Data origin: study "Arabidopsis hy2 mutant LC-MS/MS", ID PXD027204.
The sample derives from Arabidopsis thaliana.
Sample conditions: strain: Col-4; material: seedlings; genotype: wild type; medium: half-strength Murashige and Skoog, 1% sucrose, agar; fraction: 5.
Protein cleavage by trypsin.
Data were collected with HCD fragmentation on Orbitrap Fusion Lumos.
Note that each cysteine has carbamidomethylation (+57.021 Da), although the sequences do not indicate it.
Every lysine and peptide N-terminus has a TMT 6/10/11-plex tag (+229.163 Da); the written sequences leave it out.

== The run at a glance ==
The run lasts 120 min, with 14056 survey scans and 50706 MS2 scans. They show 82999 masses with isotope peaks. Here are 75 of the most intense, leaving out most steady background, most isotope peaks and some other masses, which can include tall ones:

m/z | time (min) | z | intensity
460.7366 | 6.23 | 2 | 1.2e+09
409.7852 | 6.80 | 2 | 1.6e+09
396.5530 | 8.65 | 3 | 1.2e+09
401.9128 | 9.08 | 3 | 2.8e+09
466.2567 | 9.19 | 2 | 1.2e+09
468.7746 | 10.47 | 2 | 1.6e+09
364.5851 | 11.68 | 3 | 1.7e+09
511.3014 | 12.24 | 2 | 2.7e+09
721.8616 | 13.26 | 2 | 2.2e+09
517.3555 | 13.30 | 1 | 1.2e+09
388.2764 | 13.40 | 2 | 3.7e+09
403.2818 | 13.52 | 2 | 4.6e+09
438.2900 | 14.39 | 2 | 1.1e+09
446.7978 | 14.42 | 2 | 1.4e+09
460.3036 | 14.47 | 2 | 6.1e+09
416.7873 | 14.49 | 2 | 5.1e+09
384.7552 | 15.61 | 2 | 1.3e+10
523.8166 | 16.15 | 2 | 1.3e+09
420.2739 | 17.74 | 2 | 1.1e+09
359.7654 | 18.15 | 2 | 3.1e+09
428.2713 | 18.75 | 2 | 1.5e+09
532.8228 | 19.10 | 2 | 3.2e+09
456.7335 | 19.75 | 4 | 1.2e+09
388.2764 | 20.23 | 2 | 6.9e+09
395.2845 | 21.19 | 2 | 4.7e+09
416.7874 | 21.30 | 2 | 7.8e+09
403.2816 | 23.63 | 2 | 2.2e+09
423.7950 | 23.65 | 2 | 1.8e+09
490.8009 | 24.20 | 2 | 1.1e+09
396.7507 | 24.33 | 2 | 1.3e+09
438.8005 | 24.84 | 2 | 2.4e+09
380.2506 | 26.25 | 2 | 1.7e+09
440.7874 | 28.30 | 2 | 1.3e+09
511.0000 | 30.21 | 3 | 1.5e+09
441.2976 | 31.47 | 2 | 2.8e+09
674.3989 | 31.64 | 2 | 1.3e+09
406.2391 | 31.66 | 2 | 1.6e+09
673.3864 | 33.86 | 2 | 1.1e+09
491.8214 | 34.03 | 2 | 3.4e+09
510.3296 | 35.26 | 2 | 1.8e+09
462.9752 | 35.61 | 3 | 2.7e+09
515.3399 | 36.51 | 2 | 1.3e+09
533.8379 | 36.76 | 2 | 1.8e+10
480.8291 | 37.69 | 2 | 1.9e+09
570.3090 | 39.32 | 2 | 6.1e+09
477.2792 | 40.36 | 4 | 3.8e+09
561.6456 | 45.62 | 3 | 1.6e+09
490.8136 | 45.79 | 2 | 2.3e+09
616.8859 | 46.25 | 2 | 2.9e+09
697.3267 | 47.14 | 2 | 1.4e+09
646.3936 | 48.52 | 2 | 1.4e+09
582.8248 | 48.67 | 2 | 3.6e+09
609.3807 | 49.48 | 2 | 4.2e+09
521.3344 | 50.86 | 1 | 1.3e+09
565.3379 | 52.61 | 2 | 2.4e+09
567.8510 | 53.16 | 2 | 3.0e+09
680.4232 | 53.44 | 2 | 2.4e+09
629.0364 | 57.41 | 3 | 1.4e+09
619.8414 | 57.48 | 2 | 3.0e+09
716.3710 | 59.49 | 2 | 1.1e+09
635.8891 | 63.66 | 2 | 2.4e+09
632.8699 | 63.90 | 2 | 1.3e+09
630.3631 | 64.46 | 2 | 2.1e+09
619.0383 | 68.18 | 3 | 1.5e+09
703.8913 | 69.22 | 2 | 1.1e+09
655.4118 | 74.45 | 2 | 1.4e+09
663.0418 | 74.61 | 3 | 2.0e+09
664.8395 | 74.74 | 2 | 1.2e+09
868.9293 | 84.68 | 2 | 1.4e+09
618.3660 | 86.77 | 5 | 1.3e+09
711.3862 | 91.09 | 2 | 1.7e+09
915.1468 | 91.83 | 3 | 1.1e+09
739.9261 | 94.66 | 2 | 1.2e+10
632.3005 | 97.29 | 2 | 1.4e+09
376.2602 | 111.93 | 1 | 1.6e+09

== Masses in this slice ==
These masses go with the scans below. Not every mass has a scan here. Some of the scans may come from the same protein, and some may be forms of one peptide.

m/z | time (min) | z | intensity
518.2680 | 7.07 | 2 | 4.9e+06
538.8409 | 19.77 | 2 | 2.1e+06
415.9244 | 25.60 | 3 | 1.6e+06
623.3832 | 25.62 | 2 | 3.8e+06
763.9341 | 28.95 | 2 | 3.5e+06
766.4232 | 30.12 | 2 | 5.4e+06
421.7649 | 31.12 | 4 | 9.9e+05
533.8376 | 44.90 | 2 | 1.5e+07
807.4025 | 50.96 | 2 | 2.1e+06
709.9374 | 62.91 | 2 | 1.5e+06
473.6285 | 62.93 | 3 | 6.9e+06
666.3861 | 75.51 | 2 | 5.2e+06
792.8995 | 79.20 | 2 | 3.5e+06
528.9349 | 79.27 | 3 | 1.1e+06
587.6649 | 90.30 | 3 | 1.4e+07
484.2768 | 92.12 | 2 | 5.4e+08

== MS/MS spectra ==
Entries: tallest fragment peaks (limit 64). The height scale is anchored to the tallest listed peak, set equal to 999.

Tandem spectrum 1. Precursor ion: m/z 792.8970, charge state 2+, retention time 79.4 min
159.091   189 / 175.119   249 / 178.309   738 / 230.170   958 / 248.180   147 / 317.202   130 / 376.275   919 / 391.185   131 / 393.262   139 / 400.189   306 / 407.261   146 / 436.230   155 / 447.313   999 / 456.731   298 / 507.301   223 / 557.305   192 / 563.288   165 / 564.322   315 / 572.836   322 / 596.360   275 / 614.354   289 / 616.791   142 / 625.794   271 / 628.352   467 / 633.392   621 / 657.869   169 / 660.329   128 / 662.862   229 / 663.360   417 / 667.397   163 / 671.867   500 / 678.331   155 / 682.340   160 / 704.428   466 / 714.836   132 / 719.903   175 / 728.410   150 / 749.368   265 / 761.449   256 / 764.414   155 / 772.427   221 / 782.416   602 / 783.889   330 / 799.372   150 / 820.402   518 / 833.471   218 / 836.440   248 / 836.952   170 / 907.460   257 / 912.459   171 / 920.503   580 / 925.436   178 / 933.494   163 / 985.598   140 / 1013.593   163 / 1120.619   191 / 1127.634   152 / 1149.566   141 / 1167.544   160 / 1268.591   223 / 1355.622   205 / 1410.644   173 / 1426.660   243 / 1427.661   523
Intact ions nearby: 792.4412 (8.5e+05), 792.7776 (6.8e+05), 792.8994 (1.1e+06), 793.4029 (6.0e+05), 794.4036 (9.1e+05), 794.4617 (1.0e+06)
First choice: STMEAAISEFNR (0.99)
Source protein: Brefeldin A-inhibited guanine nucleotide-exchange protein 5 (BIG5, F4IXW2)
Peak identities: y1+ +R = 175.119; y3+ +FN = 436.230; y8+ = 907.460; y10+ +ME = 1167.544; y11+ +T = 1268.591; b1+ +S = 317.202; b4+ +TME = 678.331; b5+ +A = 749.368; b6+ +A = 820.402; b7+ +I = 933.494; b9+ +SE = 1149.566; y11-H2O++ = 625.794; p-H2O++ = 783.889; intact tag = 230.170
Apparently also in the isolation window: RVSAGLAENQSLSEAWAK/3 at m/z 792.44, with y1+ = 376.275; y2+ = 447.313; y3+ = 633.392; y4+ = 704.428; y5+ = 833.471; y6+ = 920.503; b8+ = 1013.593; y8+ = 1120.619; b9+ = 1127.634

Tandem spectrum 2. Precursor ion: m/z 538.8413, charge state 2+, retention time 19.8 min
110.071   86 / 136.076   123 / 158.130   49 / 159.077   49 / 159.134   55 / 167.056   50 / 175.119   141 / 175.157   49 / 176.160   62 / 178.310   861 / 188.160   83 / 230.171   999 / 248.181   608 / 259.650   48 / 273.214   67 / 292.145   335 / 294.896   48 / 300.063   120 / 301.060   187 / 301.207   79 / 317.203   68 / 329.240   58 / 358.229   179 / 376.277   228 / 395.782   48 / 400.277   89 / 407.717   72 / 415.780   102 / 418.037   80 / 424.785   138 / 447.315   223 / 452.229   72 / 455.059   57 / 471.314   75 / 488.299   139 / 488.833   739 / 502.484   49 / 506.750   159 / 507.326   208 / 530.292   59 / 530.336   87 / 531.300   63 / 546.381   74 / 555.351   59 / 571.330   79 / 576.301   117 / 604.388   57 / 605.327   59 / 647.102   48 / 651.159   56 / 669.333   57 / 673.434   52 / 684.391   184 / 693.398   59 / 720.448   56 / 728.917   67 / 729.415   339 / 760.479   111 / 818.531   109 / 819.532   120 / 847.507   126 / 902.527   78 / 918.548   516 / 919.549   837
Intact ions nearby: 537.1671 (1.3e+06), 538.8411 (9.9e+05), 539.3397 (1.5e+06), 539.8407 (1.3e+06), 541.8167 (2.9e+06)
First choice: no confident match

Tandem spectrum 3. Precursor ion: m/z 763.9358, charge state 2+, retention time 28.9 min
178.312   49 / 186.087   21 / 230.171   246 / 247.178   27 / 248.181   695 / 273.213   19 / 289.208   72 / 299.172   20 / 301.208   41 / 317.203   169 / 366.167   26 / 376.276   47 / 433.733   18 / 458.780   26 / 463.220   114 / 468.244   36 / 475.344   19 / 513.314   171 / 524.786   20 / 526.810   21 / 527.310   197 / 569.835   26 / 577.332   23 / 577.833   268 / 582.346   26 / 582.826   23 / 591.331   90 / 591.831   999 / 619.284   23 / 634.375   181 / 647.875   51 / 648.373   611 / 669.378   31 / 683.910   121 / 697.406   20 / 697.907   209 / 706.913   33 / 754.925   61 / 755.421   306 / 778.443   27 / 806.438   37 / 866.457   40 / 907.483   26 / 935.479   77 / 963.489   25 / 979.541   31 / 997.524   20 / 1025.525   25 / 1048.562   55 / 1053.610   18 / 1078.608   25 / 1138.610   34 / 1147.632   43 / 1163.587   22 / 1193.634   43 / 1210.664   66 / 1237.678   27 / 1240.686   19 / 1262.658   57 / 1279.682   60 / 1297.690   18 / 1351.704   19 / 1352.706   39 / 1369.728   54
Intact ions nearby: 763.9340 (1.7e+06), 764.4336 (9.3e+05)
First choice: no confident match

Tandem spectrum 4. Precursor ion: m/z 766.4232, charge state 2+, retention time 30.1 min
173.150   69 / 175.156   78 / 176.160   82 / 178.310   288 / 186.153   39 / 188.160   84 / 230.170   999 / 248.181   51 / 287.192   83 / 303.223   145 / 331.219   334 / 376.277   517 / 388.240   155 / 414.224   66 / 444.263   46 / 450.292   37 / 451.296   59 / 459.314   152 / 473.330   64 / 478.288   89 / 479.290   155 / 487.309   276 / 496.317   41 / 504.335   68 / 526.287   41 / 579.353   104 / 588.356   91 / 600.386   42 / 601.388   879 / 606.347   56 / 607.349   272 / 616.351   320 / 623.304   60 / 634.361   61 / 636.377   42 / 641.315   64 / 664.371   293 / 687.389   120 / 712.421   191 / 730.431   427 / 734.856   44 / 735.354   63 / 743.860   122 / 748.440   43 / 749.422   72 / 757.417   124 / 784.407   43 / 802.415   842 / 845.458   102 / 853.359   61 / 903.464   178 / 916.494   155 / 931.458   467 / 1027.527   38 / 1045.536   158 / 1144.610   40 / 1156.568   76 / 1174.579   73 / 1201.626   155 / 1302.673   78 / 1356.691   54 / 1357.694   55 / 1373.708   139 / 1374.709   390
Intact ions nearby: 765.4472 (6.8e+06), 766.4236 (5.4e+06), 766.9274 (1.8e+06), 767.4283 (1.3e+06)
First choice: TGVEADEPQK (0.99)
Source protein: Brefeldin A-inhibited guanine nucleotide-exchange protein 5 (BIG5, F4IXW2)
Peak identities: y1+ +K = 376.277; y2+ +Q = 504.335; y3+ +P = 601.388; y4+ +E = 730.431; y5+ +D = 845.458; y6+ +A = 916.494; y7+ +E = 1045.536; y8+ +V = 1144.610; y9+ +G = 1201.626; b1+ +T = 331.219; b2+ +G = 388.240; b3+ +V = 487.309; b4+ +E = 616.351; b5+ +A = 687.389; b6+ +D = 802.415; b7+ +E = 931.458; b9+ +PQ = 1156.568; y4-H2O+ = 712.421; y5-H2O++ = 414.224; y7-H2O+ = 1027.527; b6-H2O+ = 784.407; a1+ = 303.223; a3+ = 459.314; a4+ = 588.356; a7+ = 903.464; p-H2O++ = 757.417; intact tag = 230.170

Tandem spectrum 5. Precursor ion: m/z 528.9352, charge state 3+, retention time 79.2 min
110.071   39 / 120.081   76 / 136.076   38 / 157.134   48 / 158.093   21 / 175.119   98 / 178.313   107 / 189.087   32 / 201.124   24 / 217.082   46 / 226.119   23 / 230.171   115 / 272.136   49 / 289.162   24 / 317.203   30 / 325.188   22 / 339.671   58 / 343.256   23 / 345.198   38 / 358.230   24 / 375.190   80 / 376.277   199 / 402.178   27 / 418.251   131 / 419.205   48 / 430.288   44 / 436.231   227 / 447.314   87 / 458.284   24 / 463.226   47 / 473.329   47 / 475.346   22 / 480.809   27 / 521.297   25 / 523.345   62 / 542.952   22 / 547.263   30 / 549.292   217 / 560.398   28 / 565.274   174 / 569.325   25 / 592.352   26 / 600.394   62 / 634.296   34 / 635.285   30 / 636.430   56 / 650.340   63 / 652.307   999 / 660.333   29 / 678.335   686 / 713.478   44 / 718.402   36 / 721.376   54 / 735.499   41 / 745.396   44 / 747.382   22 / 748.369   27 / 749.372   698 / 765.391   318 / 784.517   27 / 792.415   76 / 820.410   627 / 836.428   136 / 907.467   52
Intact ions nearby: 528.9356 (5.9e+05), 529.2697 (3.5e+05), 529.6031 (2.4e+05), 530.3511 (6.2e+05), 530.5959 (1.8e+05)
The same neutral mass as scan 1, at another charge and at about the same time. The peaks in common include that scan's b1+, b4+, b5+, b6+, y1+, y3+ and y8+.
First choice: STMEAAISEFNR (0.99)
Source protein: Brefeldin A-inhibited guanine nucleotide-exchange protein 5 (BIG5, F4IXW2)
Peak identities: y1+ +R = 175.119; y2+ +N = 289.162; y3+ +F = 436.231; y4+ +E = 565.274; y5+ +S = 652.307; y6+ +I = 765.391; y7+ +A = 836.428; y8+ +A = 907.467; b1+ +S = 317.203; b2+ +T = 418.251; b3+ +M = 549.292; b4+ +E = 678.335; b5+ +A = 749.372; b6+ +A = 820.410; y1-NH3+ = 158.093; y2-NH3+ = 272.136; y3-NH3+ = 419.205; y4-H2O+ = 547.263; y5-H2O+ = 634.296; y5-NH3+ = 635.285; y6-H2O+ = 747.382; y6-NH3+ = 748.369; a3+ = 521.297; a4+ = 650.340; a5+ = 721.376; a6+ = 792.415; int SE-CO = 189.087; int IS = 201.124; int SE = 217.082; imm F = 120.081; intact tag = 230.171
Apparently also in the isolation window: TGVLLANELAK/3 at m/z 529.67, with y1+ = 376.277; y2+ = 447.314; y3+ = 560.398; b4+ = 600.394; b5+ = 713.478; b6+ = 784.517

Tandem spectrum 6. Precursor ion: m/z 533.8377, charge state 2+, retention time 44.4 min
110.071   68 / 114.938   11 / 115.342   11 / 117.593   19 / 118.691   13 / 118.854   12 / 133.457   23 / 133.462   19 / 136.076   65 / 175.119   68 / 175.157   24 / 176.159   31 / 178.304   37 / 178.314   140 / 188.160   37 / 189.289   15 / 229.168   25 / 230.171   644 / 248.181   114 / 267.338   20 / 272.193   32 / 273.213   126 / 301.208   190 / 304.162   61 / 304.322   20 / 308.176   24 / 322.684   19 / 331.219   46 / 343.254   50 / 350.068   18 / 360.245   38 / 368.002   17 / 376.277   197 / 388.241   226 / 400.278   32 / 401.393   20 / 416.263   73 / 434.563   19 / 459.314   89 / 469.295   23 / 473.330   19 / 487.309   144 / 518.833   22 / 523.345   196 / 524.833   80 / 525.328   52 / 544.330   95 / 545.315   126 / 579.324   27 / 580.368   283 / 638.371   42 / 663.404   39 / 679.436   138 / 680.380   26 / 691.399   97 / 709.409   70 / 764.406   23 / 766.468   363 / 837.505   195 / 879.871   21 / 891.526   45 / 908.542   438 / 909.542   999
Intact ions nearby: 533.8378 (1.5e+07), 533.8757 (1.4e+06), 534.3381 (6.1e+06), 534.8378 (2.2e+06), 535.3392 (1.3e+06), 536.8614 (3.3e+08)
First choice: unknown

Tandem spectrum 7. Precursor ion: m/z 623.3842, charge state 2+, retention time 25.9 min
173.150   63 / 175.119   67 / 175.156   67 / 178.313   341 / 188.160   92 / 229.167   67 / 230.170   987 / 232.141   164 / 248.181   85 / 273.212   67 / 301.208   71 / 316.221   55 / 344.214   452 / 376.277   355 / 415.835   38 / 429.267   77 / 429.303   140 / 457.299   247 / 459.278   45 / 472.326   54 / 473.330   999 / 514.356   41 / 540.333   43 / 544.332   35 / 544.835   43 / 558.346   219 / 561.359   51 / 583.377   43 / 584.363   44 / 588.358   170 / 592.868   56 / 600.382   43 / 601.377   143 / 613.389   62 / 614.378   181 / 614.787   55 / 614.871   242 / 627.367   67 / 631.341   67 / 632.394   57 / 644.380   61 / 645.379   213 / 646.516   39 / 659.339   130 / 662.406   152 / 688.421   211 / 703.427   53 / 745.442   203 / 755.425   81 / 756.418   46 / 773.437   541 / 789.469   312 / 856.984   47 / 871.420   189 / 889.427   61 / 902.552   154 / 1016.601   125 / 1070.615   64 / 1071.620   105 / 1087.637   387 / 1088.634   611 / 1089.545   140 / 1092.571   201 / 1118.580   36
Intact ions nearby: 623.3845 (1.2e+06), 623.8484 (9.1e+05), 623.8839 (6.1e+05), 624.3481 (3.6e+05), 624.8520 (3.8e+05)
First choice: NLTSQPK (0.99)
Source protein: Brefeldin A-inhibited guanine nucleotide-exchange protein 5 (BIG5, F4IXW2)
Peak identities: y1+ +K = 376.277; y2+ +P = 473.330; y4+ +SQ = 688.421; y5+ +T = 789.469; y6+ +L = 902.552; b1+ +N = 344.214; b2+ +L = 457.299; b3+ +T = 558.346; b4+ +S = 645.379; b5+ +Q = 773.437; y3-H2O+ = 583.377; y3-NH3+ = 584.363; b3-H2O+ = 540.333; b4-H2O+ = 627.367; b5-H2O+ = 755.425; b5-NH3+ = 756.418; a1+ = 316.221; a2+ = 429.303; a5+ = 745.442; p-H2O++ = 614.378; p-NH3++ = 614.871; intact tag = 230.170

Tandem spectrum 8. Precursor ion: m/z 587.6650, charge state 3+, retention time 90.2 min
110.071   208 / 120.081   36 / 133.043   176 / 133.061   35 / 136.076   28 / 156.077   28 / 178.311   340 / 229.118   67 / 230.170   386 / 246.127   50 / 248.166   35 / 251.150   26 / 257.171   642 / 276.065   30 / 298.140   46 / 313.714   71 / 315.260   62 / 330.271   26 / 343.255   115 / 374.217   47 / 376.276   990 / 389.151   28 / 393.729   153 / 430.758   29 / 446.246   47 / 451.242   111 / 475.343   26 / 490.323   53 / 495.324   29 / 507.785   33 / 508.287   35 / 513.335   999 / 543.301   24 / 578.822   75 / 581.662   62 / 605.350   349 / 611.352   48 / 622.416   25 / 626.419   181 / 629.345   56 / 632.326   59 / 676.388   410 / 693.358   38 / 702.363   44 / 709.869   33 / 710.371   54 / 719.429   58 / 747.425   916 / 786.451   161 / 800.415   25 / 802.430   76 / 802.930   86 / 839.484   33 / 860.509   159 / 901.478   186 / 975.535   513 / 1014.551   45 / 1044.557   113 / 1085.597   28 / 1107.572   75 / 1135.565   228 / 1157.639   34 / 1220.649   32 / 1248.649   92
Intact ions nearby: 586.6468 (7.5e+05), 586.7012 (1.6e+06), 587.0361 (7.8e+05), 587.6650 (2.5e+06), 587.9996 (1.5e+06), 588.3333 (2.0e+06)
First choice: IFDAALDCLHK (0.99)
Source protein: Brefeldin A-inhibited guanine nucleotide-exchange protein 5 (BIG5, F4IXW2)
Peak identities: y1+ +K = 376.276; y2+ +H = 513.335; y2++ = 257.171; y3+ +L = 626.419; y3++ = 313.714; y4+ +C = 786.451; y4++ = 393.729; y5+ +D = 901.478; y5++ = 451.242; y6++ +L = 507.785; y7+ +A = 1085.597; y7++ = 543.301; y8++ +A = 578.822; y10++ +FD = 709.869; b1+ +I = 343.255; b2+ +F = 490.323; b3+ +D = 605.350; b4+ +A = 676.388; b5+ +A = 747.425; b6+ +L = 860.509; b7+ +D = 975.535; b8+ +C = 1135.565; b9+ +L = 1248.649; b10++ +H = 693.358; y2-H2O+ = 495.324; a1+ = 315.260; a5+ = 719.429; a8+ = 1107.572; a9+ = 1220.649; p-H2O+++ = 581.662; int LD = 229.118; int LH = 251.150; int DC = 276.065; int LDC = 389.151; imm H = 110.071; imm F = 120.081; imm C(cam) = 133.043; intact tag = 230.170; y6++ iso1 = 508.287; y10++ iso1 = 710.371

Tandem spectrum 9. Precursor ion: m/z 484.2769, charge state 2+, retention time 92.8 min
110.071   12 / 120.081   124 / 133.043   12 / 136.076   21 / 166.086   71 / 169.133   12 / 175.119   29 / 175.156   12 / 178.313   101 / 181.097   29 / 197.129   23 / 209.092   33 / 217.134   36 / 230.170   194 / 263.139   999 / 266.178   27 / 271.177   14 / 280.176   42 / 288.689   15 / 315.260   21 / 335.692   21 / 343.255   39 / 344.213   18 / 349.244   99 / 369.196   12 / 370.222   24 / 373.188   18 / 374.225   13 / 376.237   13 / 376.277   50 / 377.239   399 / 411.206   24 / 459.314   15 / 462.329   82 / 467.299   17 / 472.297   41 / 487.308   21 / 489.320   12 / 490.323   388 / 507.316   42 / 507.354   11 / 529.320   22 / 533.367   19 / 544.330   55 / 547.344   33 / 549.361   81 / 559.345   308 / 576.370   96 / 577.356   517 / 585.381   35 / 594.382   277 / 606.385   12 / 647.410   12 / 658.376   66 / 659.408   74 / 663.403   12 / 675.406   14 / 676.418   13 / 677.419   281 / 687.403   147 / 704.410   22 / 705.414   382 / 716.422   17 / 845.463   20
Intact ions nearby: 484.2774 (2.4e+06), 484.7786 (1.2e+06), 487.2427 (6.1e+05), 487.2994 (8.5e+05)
First choice: unidentified

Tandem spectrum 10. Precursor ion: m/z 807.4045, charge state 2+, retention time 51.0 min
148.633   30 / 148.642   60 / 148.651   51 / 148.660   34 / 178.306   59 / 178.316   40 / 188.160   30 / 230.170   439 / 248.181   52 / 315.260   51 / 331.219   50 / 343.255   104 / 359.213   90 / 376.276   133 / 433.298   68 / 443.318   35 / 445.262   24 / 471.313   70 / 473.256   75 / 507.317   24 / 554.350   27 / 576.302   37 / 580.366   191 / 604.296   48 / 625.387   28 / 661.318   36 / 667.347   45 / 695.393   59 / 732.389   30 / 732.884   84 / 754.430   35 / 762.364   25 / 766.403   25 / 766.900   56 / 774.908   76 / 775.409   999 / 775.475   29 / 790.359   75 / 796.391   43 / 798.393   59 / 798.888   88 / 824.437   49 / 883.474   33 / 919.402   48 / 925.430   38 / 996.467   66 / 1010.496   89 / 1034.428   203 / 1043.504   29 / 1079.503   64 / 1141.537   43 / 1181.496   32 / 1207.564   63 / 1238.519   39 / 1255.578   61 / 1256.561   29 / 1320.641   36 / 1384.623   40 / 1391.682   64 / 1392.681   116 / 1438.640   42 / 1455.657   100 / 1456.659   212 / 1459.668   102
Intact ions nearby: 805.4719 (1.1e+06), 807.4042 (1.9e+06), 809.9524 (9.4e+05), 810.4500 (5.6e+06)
First choice: ENMGEEDFGK (0.90)
Source protein: ARF guanine-nucleotide exchange factor GNOM (GN, Q42510)
Peak identities: y1+ +K = 376.276; y2+ +G = 433.298; y3+ +F = 580.366; y4+ +D = 695.393; y5+ +E = 824.437; y7+ +GE = 1010.496; y8+ +M = 1141.537; y9+ +N = 1255.578; b1+ +E = 359.213; b2+ +N = 473.256; b3+ +M = 604.296; b4+ +G = 661.318; b5+ +E = 790.359; b6+ +E = 919.402; b7+ +D = 1034.428; b8+ +F = 1181.496; b9+ +G = 1238.519; a1+ = 331.219; a2+ = 445.262; a3+ = 576.302; a5+ = 762.364; p-H2O++ = 798.393; p-NH3++ = 798.888; intact tag = 230.170

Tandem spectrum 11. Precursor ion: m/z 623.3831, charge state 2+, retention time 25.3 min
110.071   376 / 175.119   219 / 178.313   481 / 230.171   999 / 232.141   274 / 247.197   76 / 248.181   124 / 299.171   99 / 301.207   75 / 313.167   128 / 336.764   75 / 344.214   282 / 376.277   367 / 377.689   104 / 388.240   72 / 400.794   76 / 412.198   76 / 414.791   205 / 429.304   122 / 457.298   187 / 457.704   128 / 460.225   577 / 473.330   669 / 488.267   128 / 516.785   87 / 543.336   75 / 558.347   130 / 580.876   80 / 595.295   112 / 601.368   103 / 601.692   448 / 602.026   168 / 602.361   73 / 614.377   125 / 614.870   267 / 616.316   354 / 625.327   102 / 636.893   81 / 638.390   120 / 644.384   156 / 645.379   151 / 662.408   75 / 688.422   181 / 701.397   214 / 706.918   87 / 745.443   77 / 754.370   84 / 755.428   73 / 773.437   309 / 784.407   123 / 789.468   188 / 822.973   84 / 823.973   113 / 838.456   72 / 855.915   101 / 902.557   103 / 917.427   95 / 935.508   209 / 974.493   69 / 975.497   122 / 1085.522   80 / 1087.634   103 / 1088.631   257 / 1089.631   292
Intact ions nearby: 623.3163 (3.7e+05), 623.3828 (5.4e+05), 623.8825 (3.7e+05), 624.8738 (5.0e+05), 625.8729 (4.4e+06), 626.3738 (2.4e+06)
The same precursor as scan 7. The peaks in common include that scan's b3+, b4+, b5+, y1+, y2+, y4+, y5+ and y6+.
First choice: NLTSQPK (0.95)
Source protein: Brefeldin A-inhibited guanine nucleotide-exchange protein 5 (BIG5, F4IXW2)
Peak identities: y1+ +K = 376.277; y2+ +P = 473.330; y4+ +SQ = 688.422; y5+ +T = 789.468; y6+ +L = 902.557; b1+ +N = 344.214; b2+ +L = 457.298; b3+ +T = 558.347; b4+ +S = 645.379; b5+ +Q = 773.437; b5-H2O+ = 755.428; a2+ = 429.304; a5+ = 745.443; p-H2O++ = 614.377; p-NH3++ = 614.870; intact tag = 230.171

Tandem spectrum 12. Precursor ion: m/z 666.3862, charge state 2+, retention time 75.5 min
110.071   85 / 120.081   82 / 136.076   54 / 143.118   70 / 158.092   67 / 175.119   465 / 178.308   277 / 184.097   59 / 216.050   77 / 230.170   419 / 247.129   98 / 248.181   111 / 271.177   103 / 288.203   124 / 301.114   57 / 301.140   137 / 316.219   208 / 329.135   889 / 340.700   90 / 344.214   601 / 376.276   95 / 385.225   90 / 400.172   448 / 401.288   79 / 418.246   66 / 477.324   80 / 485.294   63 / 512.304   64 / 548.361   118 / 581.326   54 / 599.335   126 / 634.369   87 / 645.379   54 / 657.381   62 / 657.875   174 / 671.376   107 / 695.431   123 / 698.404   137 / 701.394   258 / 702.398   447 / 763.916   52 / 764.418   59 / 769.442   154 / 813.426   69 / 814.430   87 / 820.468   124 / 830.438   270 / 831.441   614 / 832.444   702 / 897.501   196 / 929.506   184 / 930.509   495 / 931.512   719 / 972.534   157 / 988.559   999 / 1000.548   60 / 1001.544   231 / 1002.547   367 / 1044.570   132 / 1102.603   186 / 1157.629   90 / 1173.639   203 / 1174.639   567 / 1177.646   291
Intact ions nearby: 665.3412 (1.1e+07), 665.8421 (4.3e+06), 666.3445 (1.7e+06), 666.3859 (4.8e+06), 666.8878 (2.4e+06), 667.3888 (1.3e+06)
First choice: NPASVAQFLR (0.99)
Source protein: Brefeldin A-inhibited guanine nucleotide-exchange protein 5 (BIG5, F4IXW2)
Peak identities: y1+ +R = 175.119; y2+ +L = 288.203; y5+ +AQF = 634.369; y7+ +SV = 820.468; y9+ +PA = 988.559; b1+ +N = 344.214; b3+ +PA = 512.304; b4+ +S = 599.335; b5+ +V = 698.404; b6+ +A = 769.442; b7+ +Q = 897.501; b8+ +F = 1044.570; y1-NH3+ = 158.092; y2-NH3+ = 271.177; y3-NH3+ = 418.246; b4-H2O+ = 581.326; a1+ = 316.219; p-H2O++ = 657.381; p-NH3++ = 657.875; imm F = 120.081; intact tag = 230.170

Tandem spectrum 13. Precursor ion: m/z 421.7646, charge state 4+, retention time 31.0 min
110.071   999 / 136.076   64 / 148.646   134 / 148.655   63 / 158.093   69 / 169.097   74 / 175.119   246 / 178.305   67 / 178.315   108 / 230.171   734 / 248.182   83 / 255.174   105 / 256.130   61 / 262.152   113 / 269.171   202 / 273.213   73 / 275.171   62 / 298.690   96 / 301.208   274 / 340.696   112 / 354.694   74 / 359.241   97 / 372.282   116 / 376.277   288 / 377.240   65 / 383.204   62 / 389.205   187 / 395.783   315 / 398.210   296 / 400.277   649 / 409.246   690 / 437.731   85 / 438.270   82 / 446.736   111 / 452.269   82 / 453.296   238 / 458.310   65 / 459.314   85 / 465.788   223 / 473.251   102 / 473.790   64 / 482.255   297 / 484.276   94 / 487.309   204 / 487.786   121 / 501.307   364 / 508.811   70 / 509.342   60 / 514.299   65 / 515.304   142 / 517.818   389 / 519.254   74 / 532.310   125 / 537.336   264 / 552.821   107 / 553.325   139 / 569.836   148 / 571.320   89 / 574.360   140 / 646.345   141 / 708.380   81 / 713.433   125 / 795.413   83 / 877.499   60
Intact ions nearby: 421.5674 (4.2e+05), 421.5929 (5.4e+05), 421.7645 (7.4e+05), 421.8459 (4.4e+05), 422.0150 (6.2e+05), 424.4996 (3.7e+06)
First choice: AVHLEDGKK (0.99)
Source protein: Brefeldin A-inhibited guanine nucleotide-exchange protein 5 (BIG5, F4IXW2)
Peak identities: y1+ +K = 376.277; y3++ +GK = 395.783; y4++ +D = 453.296; y5++ +E = 517.818; y6++ +L = 574.360; b1+ +A = 301.208; b2+ +V = 400.277; b3+ +H = 537.336; b3++ = 269.171; y5-H2O++ = 508.811; a1+ = 273.213; a2+ = 372.282; a3+ = 509.342; imm H = 110.071; intact tag = 230.171

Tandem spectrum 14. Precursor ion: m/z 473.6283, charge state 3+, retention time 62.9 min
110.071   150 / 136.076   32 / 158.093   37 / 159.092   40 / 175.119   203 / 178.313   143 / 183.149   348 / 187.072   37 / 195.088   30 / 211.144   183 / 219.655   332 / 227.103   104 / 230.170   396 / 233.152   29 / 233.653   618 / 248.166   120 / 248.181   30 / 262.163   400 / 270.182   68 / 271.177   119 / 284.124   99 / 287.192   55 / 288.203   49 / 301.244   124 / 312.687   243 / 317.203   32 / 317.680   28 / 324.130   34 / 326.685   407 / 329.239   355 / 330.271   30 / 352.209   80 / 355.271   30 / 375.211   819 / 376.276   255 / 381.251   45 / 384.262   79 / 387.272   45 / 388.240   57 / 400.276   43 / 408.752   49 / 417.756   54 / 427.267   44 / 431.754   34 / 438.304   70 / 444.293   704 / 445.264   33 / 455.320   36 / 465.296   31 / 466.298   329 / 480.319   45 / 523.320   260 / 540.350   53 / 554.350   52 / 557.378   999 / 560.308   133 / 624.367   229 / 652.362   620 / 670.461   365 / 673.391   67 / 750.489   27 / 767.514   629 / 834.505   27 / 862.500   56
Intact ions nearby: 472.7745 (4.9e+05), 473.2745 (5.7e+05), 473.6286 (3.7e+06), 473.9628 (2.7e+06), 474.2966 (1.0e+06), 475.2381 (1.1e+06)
First choice: VHGEPLLGVIR (0.99)
Source protein: Brefeldin A-inhibited guanine nucleotide-exchange protein 5 (BIG5, F4IXW2)
Peak identities: y1+ +R = 175.119; y2+ +I = 288.203; y3+ +V = 387.272; y4+ +G = 444.293; y5+ +L = 557.378; y6+ +L = 670.461; y7+ +P = 767.514; y7++ = 384.262; b1+ +V = 329.239; b2+ +H = 466.298; b2++ = 233.653; b3+ +G = 523.320; b3++ = 262.163; b4+ +E = 652.362; b4++ = 326.685; b5++ +P = 375.211; b6+ +L = 862.500; b6++ = 431.754; y1-NH3+ = 158.093; y2-NH3+ = 271.177; y4-NH3+ = 427.267; y5-NH3+ = 540.350; y7-NH3+ = 750.489; b4-H2O++ = 317.680; a1+ = 301.244; a2+ = 438.304; a4+ = 624.367; a6+ = 834.505; int PL-CO = 183.149; int GE = 187.072; int HG = 195.088; int PL = 211.144; int EP = 227.103; int LGV = 270.182; int GEP = 284.124; int HGE = 324.130; int PLLG = 381.251; int PLLGV = 480.319; imm H = 110.071; intact tag = 230.170

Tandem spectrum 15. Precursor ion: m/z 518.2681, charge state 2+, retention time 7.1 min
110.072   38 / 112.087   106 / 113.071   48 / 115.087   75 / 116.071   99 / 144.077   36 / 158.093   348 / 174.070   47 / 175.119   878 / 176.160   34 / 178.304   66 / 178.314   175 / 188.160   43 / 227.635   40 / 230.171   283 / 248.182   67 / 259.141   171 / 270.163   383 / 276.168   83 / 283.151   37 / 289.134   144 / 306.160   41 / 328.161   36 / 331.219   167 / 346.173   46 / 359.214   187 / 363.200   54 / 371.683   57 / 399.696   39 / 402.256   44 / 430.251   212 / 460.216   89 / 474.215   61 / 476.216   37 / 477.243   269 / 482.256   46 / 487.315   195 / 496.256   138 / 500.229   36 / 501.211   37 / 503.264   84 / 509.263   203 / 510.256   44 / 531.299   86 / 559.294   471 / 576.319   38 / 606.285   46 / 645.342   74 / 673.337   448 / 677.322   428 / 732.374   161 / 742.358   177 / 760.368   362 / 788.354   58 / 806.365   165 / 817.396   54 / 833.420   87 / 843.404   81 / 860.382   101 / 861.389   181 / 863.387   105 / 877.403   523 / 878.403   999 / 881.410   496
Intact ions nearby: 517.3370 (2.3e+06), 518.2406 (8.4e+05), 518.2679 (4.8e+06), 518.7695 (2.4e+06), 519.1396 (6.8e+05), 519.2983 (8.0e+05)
First choice: EAENSTR (0.99)
Source protein: Brefeldin A-inhibited guanine nucleotide-exchange protein 5 (BIG5, F4IXW2)
Peak identities: y1+ +R = 175.119; y2+ +T = 276.168; y3+ +S = 363.200; y4+ +N = 477.243; y5+ +E = 606.285; y6+ +A = 677.322; b1+ +E = 359.214; b2+ +A = 430.251; b3+ +E = 559.294; b4+ +N = 673.337; b5+ +S = 760.368; y1-NH3+ = 158.093; y2-NH3+ = 259.141; y3-NH3+ = 346.173; y4-NH3+ = 460.216; b5-H2O+ = 742.358; b6-H2O+ = 843.404; a1+ = 331.219; a2+ = 402.256; a3+ = 531.299; a4+ = 645.342; a5+ = 732.374; p-H2O++ = 509.263; imm R-NH3 = 112.087; intact tag = 230.171

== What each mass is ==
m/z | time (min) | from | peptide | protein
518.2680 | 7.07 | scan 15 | EAENSTR | BIG5
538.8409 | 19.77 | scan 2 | unlabelled | -
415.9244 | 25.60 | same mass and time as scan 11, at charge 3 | NLTSQPK | BIG5
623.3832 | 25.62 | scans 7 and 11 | NLTSQPK | BIG5
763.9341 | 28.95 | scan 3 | unlabelled | -
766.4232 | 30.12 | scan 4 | TGVEADEPQK | BIG5
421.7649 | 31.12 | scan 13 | AVHLEDGKK | BIG5
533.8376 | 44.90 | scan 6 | unlabelled | -
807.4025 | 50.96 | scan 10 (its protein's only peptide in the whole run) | ENMGEEDFGK | GN (rests on one peptide)
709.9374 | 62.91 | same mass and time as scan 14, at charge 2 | VHGEPLLGVIR | BIG5
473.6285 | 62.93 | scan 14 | VHGEPLLGVIR | BIG5
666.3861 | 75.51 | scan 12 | NPASVAQFLR | BIG5
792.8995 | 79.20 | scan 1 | STMEAAISEFNR | BIG5
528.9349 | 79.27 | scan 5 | STMEAAISEFNR | BIG5
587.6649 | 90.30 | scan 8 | IFDAALDCLHK | BIG5
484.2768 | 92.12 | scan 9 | unlabelled | -

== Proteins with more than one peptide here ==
- Scans 1, 4, 5, 7, 8, 11, 12, 13, 14 and 15: 8 peptides of Brefeldin A-inhibited guanine nucleotide-exchange protein 5 (BIG5, F4IXW2). These scans cover residues 61-70, 122-132, 192-202, 313-321, 542-548, 581-592, 610-619 and 1497-1503 of its 1739 residues.